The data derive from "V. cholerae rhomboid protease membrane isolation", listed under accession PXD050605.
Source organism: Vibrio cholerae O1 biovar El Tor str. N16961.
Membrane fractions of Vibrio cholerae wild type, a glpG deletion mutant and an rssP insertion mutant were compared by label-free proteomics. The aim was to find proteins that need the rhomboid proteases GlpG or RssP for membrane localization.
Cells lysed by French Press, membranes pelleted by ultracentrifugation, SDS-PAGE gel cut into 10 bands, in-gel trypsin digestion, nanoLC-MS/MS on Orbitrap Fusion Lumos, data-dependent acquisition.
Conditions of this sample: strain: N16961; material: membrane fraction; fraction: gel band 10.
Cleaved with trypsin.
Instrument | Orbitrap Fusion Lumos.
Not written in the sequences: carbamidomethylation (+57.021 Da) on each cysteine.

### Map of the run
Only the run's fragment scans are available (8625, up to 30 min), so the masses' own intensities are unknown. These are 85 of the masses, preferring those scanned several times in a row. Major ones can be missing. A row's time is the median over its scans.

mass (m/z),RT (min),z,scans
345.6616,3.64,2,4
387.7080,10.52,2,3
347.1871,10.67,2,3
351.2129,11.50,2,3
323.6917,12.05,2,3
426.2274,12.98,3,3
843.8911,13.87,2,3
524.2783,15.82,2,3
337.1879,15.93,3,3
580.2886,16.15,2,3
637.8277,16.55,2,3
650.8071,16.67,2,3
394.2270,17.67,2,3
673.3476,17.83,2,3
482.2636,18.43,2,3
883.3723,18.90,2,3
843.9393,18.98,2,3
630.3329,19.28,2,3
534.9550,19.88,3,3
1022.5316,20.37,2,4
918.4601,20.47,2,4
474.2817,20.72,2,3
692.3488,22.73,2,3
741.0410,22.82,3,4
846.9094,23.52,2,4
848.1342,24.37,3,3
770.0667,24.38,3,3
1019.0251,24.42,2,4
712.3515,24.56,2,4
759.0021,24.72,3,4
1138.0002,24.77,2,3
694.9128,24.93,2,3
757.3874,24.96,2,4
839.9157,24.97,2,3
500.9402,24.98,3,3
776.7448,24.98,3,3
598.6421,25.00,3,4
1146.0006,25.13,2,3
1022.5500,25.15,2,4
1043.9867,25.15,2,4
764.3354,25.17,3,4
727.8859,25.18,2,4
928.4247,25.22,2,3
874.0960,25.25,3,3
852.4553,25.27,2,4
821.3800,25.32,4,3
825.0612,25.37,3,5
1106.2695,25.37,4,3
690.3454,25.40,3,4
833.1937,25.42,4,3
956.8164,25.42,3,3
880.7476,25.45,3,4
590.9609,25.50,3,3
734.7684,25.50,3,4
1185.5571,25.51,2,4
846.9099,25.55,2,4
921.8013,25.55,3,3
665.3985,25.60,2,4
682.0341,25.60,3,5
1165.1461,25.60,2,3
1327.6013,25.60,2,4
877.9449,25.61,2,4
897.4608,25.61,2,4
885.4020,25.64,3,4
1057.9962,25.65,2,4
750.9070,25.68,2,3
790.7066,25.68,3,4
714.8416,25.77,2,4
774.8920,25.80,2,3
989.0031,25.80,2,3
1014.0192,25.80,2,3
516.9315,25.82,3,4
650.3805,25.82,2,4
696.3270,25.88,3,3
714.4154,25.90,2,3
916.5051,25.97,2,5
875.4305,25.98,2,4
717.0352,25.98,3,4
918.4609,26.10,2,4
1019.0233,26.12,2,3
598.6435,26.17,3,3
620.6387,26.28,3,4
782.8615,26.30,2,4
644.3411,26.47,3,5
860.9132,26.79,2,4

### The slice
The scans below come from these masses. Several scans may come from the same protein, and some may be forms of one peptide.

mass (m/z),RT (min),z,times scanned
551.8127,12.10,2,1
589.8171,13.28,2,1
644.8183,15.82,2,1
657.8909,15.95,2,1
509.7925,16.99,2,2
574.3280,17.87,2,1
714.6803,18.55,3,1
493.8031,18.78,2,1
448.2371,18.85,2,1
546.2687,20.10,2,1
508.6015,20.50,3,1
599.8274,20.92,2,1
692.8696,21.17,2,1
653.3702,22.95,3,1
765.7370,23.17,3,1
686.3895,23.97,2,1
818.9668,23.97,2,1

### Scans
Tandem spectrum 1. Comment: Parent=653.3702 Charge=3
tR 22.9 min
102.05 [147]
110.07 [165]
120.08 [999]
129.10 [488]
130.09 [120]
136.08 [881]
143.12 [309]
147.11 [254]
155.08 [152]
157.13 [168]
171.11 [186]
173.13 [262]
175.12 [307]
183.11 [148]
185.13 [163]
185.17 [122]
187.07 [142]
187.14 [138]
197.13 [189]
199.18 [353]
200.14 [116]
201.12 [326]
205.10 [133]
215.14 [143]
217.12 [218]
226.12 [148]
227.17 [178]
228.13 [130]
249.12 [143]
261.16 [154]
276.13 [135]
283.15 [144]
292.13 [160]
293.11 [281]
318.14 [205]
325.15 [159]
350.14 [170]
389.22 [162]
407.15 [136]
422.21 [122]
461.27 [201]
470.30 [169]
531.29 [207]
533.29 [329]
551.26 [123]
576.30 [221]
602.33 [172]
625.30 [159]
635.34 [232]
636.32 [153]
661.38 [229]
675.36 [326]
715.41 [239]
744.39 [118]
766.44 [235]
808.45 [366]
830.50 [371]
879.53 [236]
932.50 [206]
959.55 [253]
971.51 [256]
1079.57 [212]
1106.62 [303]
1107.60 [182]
Peptide call: KPLANELLFGSLVDGGTVK, probable
Source protein: ATP-dependent Clp protease, ATP-binding subunit ClpA (VC_1144, Q9KSW2)
Labelled peaks: 102.05 -> imm. E, 120.08 -> imm. F, 129.10 -> y1-H2O+, 130.09 -> y1-NH3+, 147.11 -> y1+, 197.13 -> b4-NH3++, 292.13 -> internal FGS, 461.27 -> y5+, 576.30 -> y6+, 635.34 -> b6-H2O+, 675.36 -> y7+, 766.44 -> b7+, 879.53 -> b8+, 932.50 -> y10+, 1079.57 -> y11+

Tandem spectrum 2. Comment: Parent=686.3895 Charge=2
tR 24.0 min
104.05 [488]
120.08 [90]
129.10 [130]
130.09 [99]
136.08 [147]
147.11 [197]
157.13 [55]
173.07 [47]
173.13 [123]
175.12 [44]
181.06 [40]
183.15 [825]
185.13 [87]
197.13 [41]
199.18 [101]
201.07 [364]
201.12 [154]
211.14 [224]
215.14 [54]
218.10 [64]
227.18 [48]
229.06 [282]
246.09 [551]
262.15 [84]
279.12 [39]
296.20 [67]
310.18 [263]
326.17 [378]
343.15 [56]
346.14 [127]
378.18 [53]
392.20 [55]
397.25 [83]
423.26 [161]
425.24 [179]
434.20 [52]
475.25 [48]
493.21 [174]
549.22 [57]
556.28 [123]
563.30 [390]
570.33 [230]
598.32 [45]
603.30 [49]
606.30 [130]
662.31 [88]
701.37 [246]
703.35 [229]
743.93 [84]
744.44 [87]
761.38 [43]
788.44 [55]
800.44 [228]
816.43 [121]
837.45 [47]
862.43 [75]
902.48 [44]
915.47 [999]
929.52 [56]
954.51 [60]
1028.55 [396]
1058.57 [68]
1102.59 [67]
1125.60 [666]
Peptide call: LSIEEVLLNVDK, probable
Source protein: protein-N(pi)-phosphohistidine--D-fructose phosphotransferase (VC_1823, Q9KR24)
Labelled peaks: 129.10 -> y1-H2O+, 130.09 -> y1-NH3+, 147.11 -> y1+, 173.13 -> a2+, 201.12 -> b2+, 296.20 -> b3-H2O+, 425.24 -> b4-H2O+, 475.25 -> y4+, 570.33 -> y5-H2O+, 929.52 -> y8+, 1058.57 -> y9+
Looks chimeric with: MNPIDVMFLYK [z=2] - 246.09 -> b2+, 310.18 -> y2+, 343.15 -> b3+, 423.26 -> y3+, 701.37 -> y5+, 800.44 -> y6+, 915.47 -> y7+, 1028.55 -> y8+, 1125.60 -> y9+

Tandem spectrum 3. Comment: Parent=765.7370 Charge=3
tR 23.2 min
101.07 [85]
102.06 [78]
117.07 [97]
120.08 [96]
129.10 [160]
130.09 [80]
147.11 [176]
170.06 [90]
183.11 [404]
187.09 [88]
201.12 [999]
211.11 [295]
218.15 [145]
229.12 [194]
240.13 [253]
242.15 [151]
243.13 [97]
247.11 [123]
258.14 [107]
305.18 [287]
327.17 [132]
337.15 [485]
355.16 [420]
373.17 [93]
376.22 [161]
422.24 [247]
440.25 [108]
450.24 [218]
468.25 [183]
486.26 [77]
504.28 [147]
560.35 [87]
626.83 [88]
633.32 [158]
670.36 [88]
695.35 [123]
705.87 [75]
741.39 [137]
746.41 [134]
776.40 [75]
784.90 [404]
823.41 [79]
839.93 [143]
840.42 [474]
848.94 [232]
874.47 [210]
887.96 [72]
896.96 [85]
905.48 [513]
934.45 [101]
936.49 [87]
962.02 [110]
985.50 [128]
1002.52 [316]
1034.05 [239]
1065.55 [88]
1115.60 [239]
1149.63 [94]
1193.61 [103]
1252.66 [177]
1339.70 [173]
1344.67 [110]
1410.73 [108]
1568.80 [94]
Peptide call: EVGSILQSAASHIQQLEQASAK, secure
Source protein: Methyl-accepting chemotaxis protein (VC_1868, Q9KQX9)
Labelled peaks: 101.07 -> imm. Q, 102.06 -> a1+, 129.10 -> y1-H2O+, 130.09 -> y1-NH3+, 147.11 -> y1+, 201.12 -> a2+, 211.11 -> b2-H2O+, 218.15 -> y2+, 229.12 -> b2+, 242.15 -> internal LQ, 243.13 -> internal LE, 258.14 -> a3+, 305.18 -> y3+, 355.16 -> b4-H2O+, 373.17 -> b4+, 376.22 -> y4+, 468.25 -> b5-H2O+, 504.28 -> y5+, 626.83 -> y11++, 633.32 -> y6+, 670.36 -> y12++, 705.87 -> y13++, 741.39 -> y14++, 746.41 -> y7+, 784.90 -> y15++, 839.93 -> y16-H2O++, 840.42 -> y16-NH3++, 848.94 -> y16++, 874.47 -> y8+, 887.96 -> b17-NH3++, 896.96 -> y17-NH3++, 905.48 -> y17++, 962.02 -> y18++, 985.50 -> y9-NH3+, 1002.52 -> y9+, 1034.05 -> y20++, 1115.60 -> y10+, 1252.66 -> y11+, 1339.70 -> y12+, 1410.73 -> y13+, 1568.80 -> y15+

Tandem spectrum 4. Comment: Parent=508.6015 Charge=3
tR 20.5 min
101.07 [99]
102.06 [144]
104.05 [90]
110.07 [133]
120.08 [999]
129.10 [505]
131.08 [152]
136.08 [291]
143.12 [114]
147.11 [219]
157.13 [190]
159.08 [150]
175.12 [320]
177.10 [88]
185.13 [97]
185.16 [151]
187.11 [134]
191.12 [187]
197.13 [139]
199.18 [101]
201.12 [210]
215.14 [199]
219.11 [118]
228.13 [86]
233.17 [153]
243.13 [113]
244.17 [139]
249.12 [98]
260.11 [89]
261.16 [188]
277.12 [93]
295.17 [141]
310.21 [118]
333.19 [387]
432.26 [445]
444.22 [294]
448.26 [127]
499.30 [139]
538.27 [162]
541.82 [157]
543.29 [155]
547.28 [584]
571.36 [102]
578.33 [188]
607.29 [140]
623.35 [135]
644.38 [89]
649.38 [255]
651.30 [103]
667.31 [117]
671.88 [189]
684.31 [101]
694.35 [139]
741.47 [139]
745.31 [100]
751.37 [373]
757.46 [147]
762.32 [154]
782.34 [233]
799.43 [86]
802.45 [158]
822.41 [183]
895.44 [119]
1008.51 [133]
Peptide call: KDEFNQLAFAVNK, probable
Source protein: Methyl-accepting chemotaxis protein (VC_1868, Q9KQX9)
Labelled peaks: 101.07 -> imm. Q, 102.06 -> imm. E, 120.08 -> imm. F, 129.10 -> y1-H2O+, 131.08 -> y2++, 147.11 -> y1+, 261.16 -> y2+, 578.33 -> y5+, 649.38 -> y6+, 745.31 -> b6-NH3+

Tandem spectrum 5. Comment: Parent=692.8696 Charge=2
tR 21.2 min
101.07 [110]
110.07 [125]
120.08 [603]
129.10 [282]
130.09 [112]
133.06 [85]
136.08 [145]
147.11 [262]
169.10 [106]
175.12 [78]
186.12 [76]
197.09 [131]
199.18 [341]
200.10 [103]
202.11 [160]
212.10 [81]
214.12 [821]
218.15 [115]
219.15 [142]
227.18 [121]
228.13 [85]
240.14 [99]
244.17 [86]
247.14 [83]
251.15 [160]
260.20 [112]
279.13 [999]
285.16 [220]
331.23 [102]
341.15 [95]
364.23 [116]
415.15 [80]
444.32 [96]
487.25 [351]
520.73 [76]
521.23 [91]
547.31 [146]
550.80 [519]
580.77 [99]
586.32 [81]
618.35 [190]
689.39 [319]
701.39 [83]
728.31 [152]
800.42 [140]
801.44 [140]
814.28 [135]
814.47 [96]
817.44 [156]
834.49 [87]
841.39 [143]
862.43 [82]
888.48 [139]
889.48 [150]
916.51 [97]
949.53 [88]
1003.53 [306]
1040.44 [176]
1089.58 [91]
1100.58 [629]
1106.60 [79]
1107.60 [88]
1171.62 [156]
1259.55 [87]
Peptide call: VNAPSDDEIALLK, secure
Source protein: NAD(P) transhydrogenase subunit alpha (VC_A0563, Q9KM26)
Labelled peaks: 129.10 -> y1-H2O+, 130.09 -> y1-NH3+, 147.11 -> y1+, 186.12 -> a2+, 197.09 -> b2-NH3+, 214.12 -> b2+, 260.20 -> y2+, 285.16 -> b3+, 415.15 -> internal PSDD, 444.32 -> y4+, 550.80 -> y10++, 586.32 -> y11++, 1003.53 -> y9+, 1100.58 -> y10+, 1171.62 -> y11+
Looks chimeric with: ILNQHGDM[+15.9949]DFAQAASELAK [z=3] - 218.15 -> y2+, 227.18 -> b2+, 331.23 -> y3+, 547.31 -> y5+, 618.35 -> y6+, 689.39 -> y7+, 817.44 -> y8+, 888.48 -> y9+, 1040.44 -> b9+

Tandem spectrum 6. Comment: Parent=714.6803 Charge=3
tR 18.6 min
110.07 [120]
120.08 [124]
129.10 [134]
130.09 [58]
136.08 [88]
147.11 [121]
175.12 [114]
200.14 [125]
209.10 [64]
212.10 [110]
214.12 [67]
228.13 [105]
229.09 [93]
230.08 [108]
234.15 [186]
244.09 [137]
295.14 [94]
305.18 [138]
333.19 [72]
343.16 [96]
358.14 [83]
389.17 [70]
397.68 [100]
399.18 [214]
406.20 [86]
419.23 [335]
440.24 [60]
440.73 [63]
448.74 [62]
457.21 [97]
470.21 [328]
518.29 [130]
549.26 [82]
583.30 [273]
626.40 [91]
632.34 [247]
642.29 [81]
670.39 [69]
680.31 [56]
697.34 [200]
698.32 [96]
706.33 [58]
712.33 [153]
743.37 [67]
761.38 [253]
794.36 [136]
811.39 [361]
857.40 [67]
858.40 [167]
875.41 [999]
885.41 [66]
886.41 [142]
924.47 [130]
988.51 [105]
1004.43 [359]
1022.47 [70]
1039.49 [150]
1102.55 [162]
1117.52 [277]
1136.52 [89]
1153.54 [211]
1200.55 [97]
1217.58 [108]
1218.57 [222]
Peptide call: not identified
Some peaks fit a peptide that may have been co-isolated: FNHAINNLDNINENVNASK [z=3] - 147.11 -> y1+, 234.15 -> y2+, 305.18 -> y3+, 399.18 -> b3+, 419.23 -> y4+, 470.21 -> b4+, 518.29 -> y5+, 583.30 -> b5+, 632.34 -> y6+, 697.34 -> b6+, 761.38 -> y7+, 811.39 -> b7+, 924.47 -> b8+, 1039.49 -> b9+, 1102.55 -> y10+, 1153.54 -> b10+, 1217.58 -> y11+

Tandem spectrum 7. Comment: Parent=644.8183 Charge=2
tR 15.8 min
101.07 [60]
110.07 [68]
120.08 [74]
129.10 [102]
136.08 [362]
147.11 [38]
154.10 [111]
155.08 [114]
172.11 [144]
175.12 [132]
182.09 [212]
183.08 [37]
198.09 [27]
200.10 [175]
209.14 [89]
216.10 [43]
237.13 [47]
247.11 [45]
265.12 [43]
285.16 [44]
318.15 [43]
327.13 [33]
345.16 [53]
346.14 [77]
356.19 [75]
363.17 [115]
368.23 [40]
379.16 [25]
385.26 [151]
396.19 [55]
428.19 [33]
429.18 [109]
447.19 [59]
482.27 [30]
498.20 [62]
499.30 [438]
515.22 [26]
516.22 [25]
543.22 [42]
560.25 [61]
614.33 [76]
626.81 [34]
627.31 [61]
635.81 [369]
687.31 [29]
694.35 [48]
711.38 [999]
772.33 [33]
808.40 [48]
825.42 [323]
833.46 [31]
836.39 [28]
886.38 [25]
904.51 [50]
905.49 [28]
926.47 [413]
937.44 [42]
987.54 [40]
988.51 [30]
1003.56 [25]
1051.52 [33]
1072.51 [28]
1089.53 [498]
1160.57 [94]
Peptide call: QAYTNPDNPLR, secure
Source protein: Fumarate hydratase class I (VC_1304, Q9KSF2)
Labelled peaks: 101.07 -> a1+, 136.08 -> imm. Y, 172.11 -> a2+, 175.12 -> y1+, 182.09 -> b2-H2O+, 183.08 -> b2-NH3+, 198.09 -> internal TN-H2O, 200.10 -> b2+, 216.10 -> internal TN, 247.11 -> internal YT-H2O, 265.12 -> internal YT, 327.13 -> internal NPD, 345.16 -> b3-H2O+, 346.14 -> b3-NH3+, 356.19 -> y6++, 363.17 -> b3+, 368.23 -> y3-NH3+, 379.16 -> internal YTN, 385.26 -> y3+, 447.19 -> b4-NH3+, 482.27 -> y4-NH3+, 499.30 -> y4+, 560.25 -> b5-H2O+, 614.33 -> y5+, 635.81 -> precursor-H2O++, 694.35 -> y6-NH3+, 711.38 -> y6+, 772.33 -> b7-H2O+, 808.40 -> y7-NH3+, 825.42 -> y7+, 886.38 -> b8-H2O+, 926.47 -> y8+, 1072.51 -> y9-NH3+, 1089.53 -> y9+, 1160.57 -> y10+

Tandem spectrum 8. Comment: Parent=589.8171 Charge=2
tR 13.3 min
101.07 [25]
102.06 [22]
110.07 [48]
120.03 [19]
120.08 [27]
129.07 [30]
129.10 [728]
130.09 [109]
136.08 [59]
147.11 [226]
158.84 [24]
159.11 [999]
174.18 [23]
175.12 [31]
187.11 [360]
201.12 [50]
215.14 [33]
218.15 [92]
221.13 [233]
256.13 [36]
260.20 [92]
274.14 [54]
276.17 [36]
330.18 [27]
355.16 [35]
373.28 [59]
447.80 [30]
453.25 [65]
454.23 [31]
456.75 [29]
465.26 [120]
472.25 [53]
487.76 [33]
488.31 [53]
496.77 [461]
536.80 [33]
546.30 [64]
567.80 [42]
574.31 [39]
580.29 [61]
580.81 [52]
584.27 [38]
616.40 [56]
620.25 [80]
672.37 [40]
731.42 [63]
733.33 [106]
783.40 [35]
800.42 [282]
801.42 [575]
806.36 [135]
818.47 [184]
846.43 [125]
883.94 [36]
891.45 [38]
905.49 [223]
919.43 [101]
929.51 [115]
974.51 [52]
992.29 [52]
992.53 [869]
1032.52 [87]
Peptide call: SVSSSDKDILK, secure
Source protein: ATP-dependent Clp protease, ATP-binding subunit ClpA (VC_1144, Q9KSW2)
Labelled peaks: 129.10 -> y1-H2O+, 130.09 -> y1-NH3+, 147.11 -> y1+, 159.11 -> a2+, 187.11 -> b2+, 256.13 -> b3-H2O+, 260.20 -> y2+, 274.14 -> b3+, 373.28 -> y3+, 453.25 -> y8++, 487.76 -> y9-H2O++, 488.31 -> y4+, 496.77 -> y9++, 546.30 -> y10++, 580.81 -> precursor-H2O++, 616.40 -> y5+, 806.36 -> b8+, 818.47 -> y7+, 891.45 -> a9+, 905.49 -> y8+, 919.43 -> b9+, 974.51 -> y9-H2O+, 992.53 -> y9+, 1032.52 -> b10+

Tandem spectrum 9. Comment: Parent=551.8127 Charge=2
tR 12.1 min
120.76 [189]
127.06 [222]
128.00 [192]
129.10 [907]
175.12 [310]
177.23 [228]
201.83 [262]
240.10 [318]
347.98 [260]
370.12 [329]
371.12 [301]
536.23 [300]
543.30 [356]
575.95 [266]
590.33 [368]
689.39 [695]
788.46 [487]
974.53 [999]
Peptide call: KGEVVATGSVR, secure
Source protein: Iron(III) ABC transporter, ATP-binding protein (VC_A0230, Q9KMT9)
Labelled peaks: 175.12 -> y1+, 543.30 -> precursor-NH3++, 590.33 -> y6+, 689.39 -> y7+, 788.46 -> y8+, 974.53 -> y10+

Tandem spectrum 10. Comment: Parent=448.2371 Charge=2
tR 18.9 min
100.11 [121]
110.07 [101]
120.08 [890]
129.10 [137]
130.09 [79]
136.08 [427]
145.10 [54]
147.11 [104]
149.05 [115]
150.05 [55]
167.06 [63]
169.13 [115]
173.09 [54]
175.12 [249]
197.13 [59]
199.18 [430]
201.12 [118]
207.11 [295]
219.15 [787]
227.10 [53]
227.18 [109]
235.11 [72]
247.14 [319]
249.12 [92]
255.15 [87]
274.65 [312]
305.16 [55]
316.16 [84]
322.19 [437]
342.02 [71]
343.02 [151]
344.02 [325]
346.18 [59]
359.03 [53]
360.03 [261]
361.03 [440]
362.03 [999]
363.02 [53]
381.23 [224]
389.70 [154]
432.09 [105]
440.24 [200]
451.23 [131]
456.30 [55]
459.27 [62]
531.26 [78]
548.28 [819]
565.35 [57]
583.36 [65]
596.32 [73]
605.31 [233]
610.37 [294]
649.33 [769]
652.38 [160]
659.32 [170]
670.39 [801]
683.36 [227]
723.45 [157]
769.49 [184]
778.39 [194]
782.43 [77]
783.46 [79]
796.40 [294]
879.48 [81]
Peptide call: VFTPEFR, secure
Source protein: ATP-dependent Clp protease, ATP-binding subunit ClpA (VC_1144, Q9KSW2)
Labelled peaks: 120.08 -> imm. F, 175.12 -> y1+, 219.15 -> a2+, 247.14 -> b2+, 274.65 -> y4++, 305.16 -> y2-NH3+, 316.16 -> y5-H2O++, 322.19 -> y2+, 389.70 -> y6-H2O++, 451.23 -> y3+, 531.26 -> y4-NH3+, 548.28 -> y4+, 649.33 -> y5+, 778.39 -> y6-H2O+, 796.40 -> y6+

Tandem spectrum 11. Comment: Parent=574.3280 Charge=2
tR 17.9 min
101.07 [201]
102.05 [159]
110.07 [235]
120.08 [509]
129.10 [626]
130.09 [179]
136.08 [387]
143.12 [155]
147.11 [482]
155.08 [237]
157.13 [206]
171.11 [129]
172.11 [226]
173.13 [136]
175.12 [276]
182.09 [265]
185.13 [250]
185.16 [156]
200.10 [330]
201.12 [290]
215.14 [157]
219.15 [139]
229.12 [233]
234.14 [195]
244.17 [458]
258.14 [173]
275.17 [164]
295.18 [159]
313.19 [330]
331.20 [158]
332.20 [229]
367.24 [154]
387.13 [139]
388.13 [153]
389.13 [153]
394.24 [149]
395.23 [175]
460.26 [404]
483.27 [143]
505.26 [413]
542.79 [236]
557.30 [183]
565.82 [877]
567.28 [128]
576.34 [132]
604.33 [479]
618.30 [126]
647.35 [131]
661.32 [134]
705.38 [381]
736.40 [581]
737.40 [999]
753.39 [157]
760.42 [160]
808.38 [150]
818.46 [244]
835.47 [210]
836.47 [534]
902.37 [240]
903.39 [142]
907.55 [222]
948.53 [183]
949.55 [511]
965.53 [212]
Peptide call: QALVYLGQQK, secure
Source protein: Histidine kinase (VC_1851, Q9KQZ6)
Labelled peaks: 101.07 -> a1+, 129.10 -> y1-H2O+, 130.09 -> y1-NH3+, 136.08 -> imm. Y, 147.11 -> y1+, 172.11 -> a2+, 182.09 -> b2-H2O+, 200.10 -> b2+, 258.14 -> y2-NH3+, 275.17 -> y2+, 295.18 -> b3-H2O+, 313.19 -> b3+, 394.24 -> b4-H2O+, 395.23 -> b4-NH3+, 460.26 -> y4+, 557.30 -> b5-H2O+, 565.82 -> precursor-NH3++, 736.40 -> y6+, 835.47 -> y7+

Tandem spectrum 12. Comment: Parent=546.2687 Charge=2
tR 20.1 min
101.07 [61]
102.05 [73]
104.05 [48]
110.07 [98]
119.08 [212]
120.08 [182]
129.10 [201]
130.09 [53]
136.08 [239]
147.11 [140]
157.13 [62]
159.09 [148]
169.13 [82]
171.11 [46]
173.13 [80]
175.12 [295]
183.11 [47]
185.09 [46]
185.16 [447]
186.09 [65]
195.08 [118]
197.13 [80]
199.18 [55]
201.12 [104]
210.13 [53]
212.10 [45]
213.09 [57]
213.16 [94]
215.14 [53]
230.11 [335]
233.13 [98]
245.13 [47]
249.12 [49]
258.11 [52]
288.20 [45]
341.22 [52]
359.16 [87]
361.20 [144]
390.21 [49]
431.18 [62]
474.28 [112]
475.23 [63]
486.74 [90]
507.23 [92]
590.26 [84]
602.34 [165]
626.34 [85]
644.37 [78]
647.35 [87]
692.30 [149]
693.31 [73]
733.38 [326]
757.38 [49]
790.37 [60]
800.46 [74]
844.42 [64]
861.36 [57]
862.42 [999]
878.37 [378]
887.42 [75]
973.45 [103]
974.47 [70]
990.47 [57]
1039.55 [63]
Peptide call: TQEMQLWR, secure
Source protein: Acetyltransferase, GNAT family (VC_2332, Q9KPN4)
Labelled peaks: 101.07 -> imm. Q, 102.05 -> imm. E, 104.05 -> imm. M, 159.09 -> imm. W, 175.12 -> y1+, 212.10 -> b2-H2O+, 213.09 -> b2-NH3+, 230.11 -> b2+, 359.16 -> b3+, 361.20 -> y2+, 474.28 -> y3+, 486.74 -> y7-H2O++, 602.34 -> y4+, 733.38 -> y5+, 844.42 -> y6-H2O+, 862.42 -> y6+

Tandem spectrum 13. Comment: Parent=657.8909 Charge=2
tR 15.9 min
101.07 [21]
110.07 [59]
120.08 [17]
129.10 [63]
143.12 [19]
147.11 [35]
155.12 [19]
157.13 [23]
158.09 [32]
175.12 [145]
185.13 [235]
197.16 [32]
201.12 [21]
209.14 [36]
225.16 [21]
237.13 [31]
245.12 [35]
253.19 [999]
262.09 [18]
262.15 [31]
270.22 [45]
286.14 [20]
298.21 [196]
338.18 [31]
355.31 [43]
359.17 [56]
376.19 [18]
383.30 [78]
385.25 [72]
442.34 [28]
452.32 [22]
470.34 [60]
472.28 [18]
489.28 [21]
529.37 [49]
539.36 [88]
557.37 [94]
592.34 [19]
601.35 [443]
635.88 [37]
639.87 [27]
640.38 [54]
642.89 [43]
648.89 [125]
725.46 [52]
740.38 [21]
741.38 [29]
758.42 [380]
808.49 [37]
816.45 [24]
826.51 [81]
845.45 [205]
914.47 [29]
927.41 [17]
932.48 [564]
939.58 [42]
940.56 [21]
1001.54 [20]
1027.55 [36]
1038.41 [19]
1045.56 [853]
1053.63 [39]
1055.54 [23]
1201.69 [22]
Peptide call: no confident match

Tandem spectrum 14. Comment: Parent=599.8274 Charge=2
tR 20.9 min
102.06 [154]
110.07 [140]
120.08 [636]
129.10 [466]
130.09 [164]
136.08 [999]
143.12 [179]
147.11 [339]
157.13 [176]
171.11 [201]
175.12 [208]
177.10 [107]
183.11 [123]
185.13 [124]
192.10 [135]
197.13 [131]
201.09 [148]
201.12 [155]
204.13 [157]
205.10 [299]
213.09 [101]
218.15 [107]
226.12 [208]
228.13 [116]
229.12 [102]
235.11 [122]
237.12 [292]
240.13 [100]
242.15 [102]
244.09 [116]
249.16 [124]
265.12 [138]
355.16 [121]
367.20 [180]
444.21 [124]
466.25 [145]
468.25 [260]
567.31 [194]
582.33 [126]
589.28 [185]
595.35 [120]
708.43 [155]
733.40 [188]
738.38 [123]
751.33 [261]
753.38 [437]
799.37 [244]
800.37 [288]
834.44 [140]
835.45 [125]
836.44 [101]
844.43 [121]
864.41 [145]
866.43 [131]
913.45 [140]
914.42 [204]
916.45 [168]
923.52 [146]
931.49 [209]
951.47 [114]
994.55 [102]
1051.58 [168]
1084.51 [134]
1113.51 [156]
Peptide call: FGASQLTYLAK, secure
Source protein: PilZ domain-containing protein (VC_1885, Q9KQW3)
Labelled peaks: 120.08 -> imm. F, 129.10 -> y1-H2O+, 130.09 -> y1-NH3+, 136.08 -> imm. Y, 147.11 -> y1+, 177.10 -> a2+, 201.12 -> y2-NH3+, 205.10 -> b2+, 218.15 -> y2+, 595.35 -> y5+, 708.43 -> y6+, 923.52 -> y8+, 994.55 -> y9+, 1051.58 -> y10+
Looks chimeric with: YTYAGIGGTYGEVTYGK [z=3] - 204.13 -> y2+, 265.12 -> b2+, 367.20 -> y3+, 468.25 -> y4+, 567.31 -> y5+, 753.38 -> y7+, 916.45 -> y8+

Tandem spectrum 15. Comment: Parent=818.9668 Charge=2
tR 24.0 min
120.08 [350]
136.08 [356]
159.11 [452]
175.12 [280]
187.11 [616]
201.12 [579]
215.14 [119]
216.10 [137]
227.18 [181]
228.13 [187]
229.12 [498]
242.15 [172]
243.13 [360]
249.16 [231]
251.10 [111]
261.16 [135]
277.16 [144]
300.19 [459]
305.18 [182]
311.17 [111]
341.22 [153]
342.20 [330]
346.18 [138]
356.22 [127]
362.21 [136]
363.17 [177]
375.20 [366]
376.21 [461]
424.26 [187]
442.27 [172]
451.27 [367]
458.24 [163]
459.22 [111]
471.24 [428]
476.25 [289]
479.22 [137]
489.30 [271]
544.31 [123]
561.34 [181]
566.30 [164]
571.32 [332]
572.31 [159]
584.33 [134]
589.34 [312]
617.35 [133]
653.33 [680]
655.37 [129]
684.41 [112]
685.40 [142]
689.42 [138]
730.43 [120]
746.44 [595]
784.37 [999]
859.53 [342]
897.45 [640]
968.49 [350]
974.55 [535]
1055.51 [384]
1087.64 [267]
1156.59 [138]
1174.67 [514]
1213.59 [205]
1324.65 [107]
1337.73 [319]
Peptide call: SVIYSLDIGSLLAGTK, probable
Source protein: ATP-dependent Clp protease, ATP-binding subunit ClpA (VC_1144, Q9KSW2)
Labelled peaks: 136.08 -> imm. Y, 159.11 -> a2+, 187.11 -> b2+, 242.15 -> internal LAG, 300.19 -> b3+, 305.18 -> y3+, 479.22 -> internal YSLD, 489.30 -> y5+, 689.42 -> y7+, 746.44 -> y8+, 859.53 -> y9+, 974.55 -> y10+, 1087.64 -> y11+, 1174.67 -> y12+, 1337.73 -> y13+
Looks chimeric with: DILELAGETGDEGTSALMSDYIR [z=3] - 175.12 -> y1+, 229.12 -> b2+, 342.20 -> b3+, 451.27 -> y3+, 471.24 -> b4+, 566.30 -> y4+, 584.33 -> b5+, 653.33 -> y5+, 655.37 -> b6+, 784.37 -> y6+, 897.45 -> y7+, 968.49 -> y8+, 1213.59 -> y11+

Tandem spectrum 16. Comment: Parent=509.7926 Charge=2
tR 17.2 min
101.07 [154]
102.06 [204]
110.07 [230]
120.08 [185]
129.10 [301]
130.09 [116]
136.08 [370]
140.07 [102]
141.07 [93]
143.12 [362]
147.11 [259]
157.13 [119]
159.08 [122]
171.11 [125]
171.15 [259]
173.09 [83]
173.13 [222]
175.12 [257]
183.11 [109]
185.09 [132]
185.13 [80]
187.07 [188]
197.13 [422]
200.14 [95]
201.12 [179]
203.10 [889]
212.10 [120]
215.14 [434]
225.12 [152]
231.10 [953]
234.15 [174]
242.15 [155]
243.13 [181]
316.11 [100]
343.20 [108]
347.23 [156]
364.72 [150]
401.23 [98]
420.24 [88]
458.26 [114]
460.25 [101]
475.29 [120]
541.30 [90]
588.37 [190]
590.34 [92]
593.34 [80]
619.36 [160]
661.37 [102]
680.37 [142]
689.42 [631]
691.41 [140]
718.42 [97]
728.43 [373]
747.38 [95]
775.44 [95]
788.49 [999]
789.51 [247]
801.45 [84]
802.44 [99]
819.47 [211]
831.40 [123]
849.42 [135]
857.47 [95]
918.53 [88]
Peptide call: TEVTLQLSK, secure
Source protein: ATP-dependent Clp protease, ATP-binding subunit ClpA (VC_1144, Q9KSW2)
Labelled peaks: 101.07 -> imm. Q, 102.06 -> imm. E, 129.10 -> y1-H2O+, 130.09 -> y1-NH3+, 147.11 -> y1+, 203.10 -> a2+, 231.10 -> b2+, 234.15 -> y2+, 343.20 -> internal TLQ, 347.23 -> y3+, 458.26 -> y4-NH3+, 475.29 -> y4+, 588.37 -> y5+, 689.42 -> y6+, 788.49 -> y7+

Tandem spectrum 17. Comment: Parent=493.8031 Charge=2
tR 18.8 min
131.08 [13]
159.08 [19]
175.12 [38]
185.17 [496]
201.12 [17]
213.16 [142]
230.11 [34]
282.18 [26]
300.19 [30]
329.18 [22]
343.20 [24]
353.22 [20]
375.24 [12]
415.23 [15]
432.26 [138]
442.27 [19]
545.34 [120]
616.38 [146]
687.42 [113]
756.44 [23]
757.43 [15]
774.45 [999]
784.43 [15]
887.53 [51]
Peptide call: VISAAIGSLR, secure
Source protein: Methyl-accepting chemotaxis protein (VC_1868, Q9KQX9)
Labelled peaks: 131.08 -> internal SA-CO, 159.08 -> internal SA, 175.12 -> y1+, 185.17 -> a2+, 201.12 -> internal IS, 213.16 -> b2+, 230.11 -> internal SAA, 282.18 -> b3-H2O+, 300.19 -> b3+, 329.18 -> internal AIGS, 343.20 -> internal ISAA, 353.22 -> b4-H2O+, 375.24 -> y3+, 415.23 -> y4-NH3+, 432.26 -> y4+, 442.27 -> b5+, 545.34 -> y5+, 616.38 -> y6+, 687.42 -> y7+, 756.44 -> y8-H2O+, 757.43 -> y8-NH3+, 774.45 -> y8+, 887.53 -> y9+

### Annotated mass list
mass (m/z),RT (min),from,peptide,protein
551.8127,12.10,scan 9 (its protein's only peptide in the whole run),KGEVVATGSVR,"Iron(III) ABC transporter, ATP-binding protein (Q9KMT9) (rests on one peptide)"
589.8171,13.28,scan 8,SVSSSDKDILK,"ATP-dependent Clp protease, ATP-binding subunit ClpA (Q9KSW2)"
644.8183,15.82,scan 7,QAYTNPDNPLR,Fumarate hydratase class I (Q9KSF2)
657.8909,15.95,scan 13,no label,-
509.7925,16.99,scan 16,TEVTLQLSK,"ATP-dependent Clp protease, ATP-binding subunit ClpA (Q9KSW2)"
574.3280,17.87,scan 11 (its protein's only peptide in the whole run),QALVYLGQQK,Histidine kinase (Q9KQZ6) (rests on one peptide)
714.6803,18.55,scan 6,no label,-
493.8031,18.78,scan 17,VISAAIGSLR,Methyl-accepting chemotaxis protein (Q9KQX9)
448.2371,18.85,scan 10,VFTPEFR,"ATP-dependent Clp protease, ATP-binding subunit ClpA (Q9KSW2)"
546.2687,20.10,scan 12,TQEMQLWR,"Acetyltransferase, GNAT family (Q9KPN4)"
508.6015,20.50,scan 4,KDEFNQLAFAVNK,Methyl-accepting chemotaxis protein (Q9KQX9)
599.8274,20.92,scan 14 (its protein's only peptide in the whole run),FGASQLTYLAK,PilZ domain-containing protein (Q9KQW3) (rests on one peptide)
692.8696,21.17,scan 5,VNAPSDDEIALLK,NAD(P) transhydrogenase subunit alpha (Q9KM26)
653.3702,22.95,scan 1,KPLANELLFGSLVDGGTVK,"ATP-dependent Clp protease, ATP-binding subunit ClpA (Q9KSW2)"
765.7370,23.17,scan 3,EVGSILQSAASHIQQLEQASAK,Methyl-accepting chemotaxis protein (Q9KQX9)
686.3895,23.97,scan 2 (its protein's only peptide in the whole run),LSIEEVLLNVDK,protein-N(pi)-phosphohistidine--D-fructose phosphotransferase (Q9KR24) (rests on one peptide)
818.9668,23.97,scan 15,SVIYSLDIGSLLAGTK,"ATP-dependent Clp protease, ATP-binding subunit ClpA (Q9KSW2)"

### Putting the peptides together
- Scans 1, 8, 10, 15 and 16: 5 peptides of ATP-dependent Clp protease, ATP-binding subunit ClpA (VC_1144, Q9KSW2). These scans cover residues 246-261, 443-453, 505-513, 638-644 and 717-735 of its 756 residues.
- Scans 3, 4 and 17: 3 peptides of Methyl-accepting chemotaxis protein (VC_1868, Q9KQX9). These scans cover residues 327-339 and 424-455 of its 626 residues.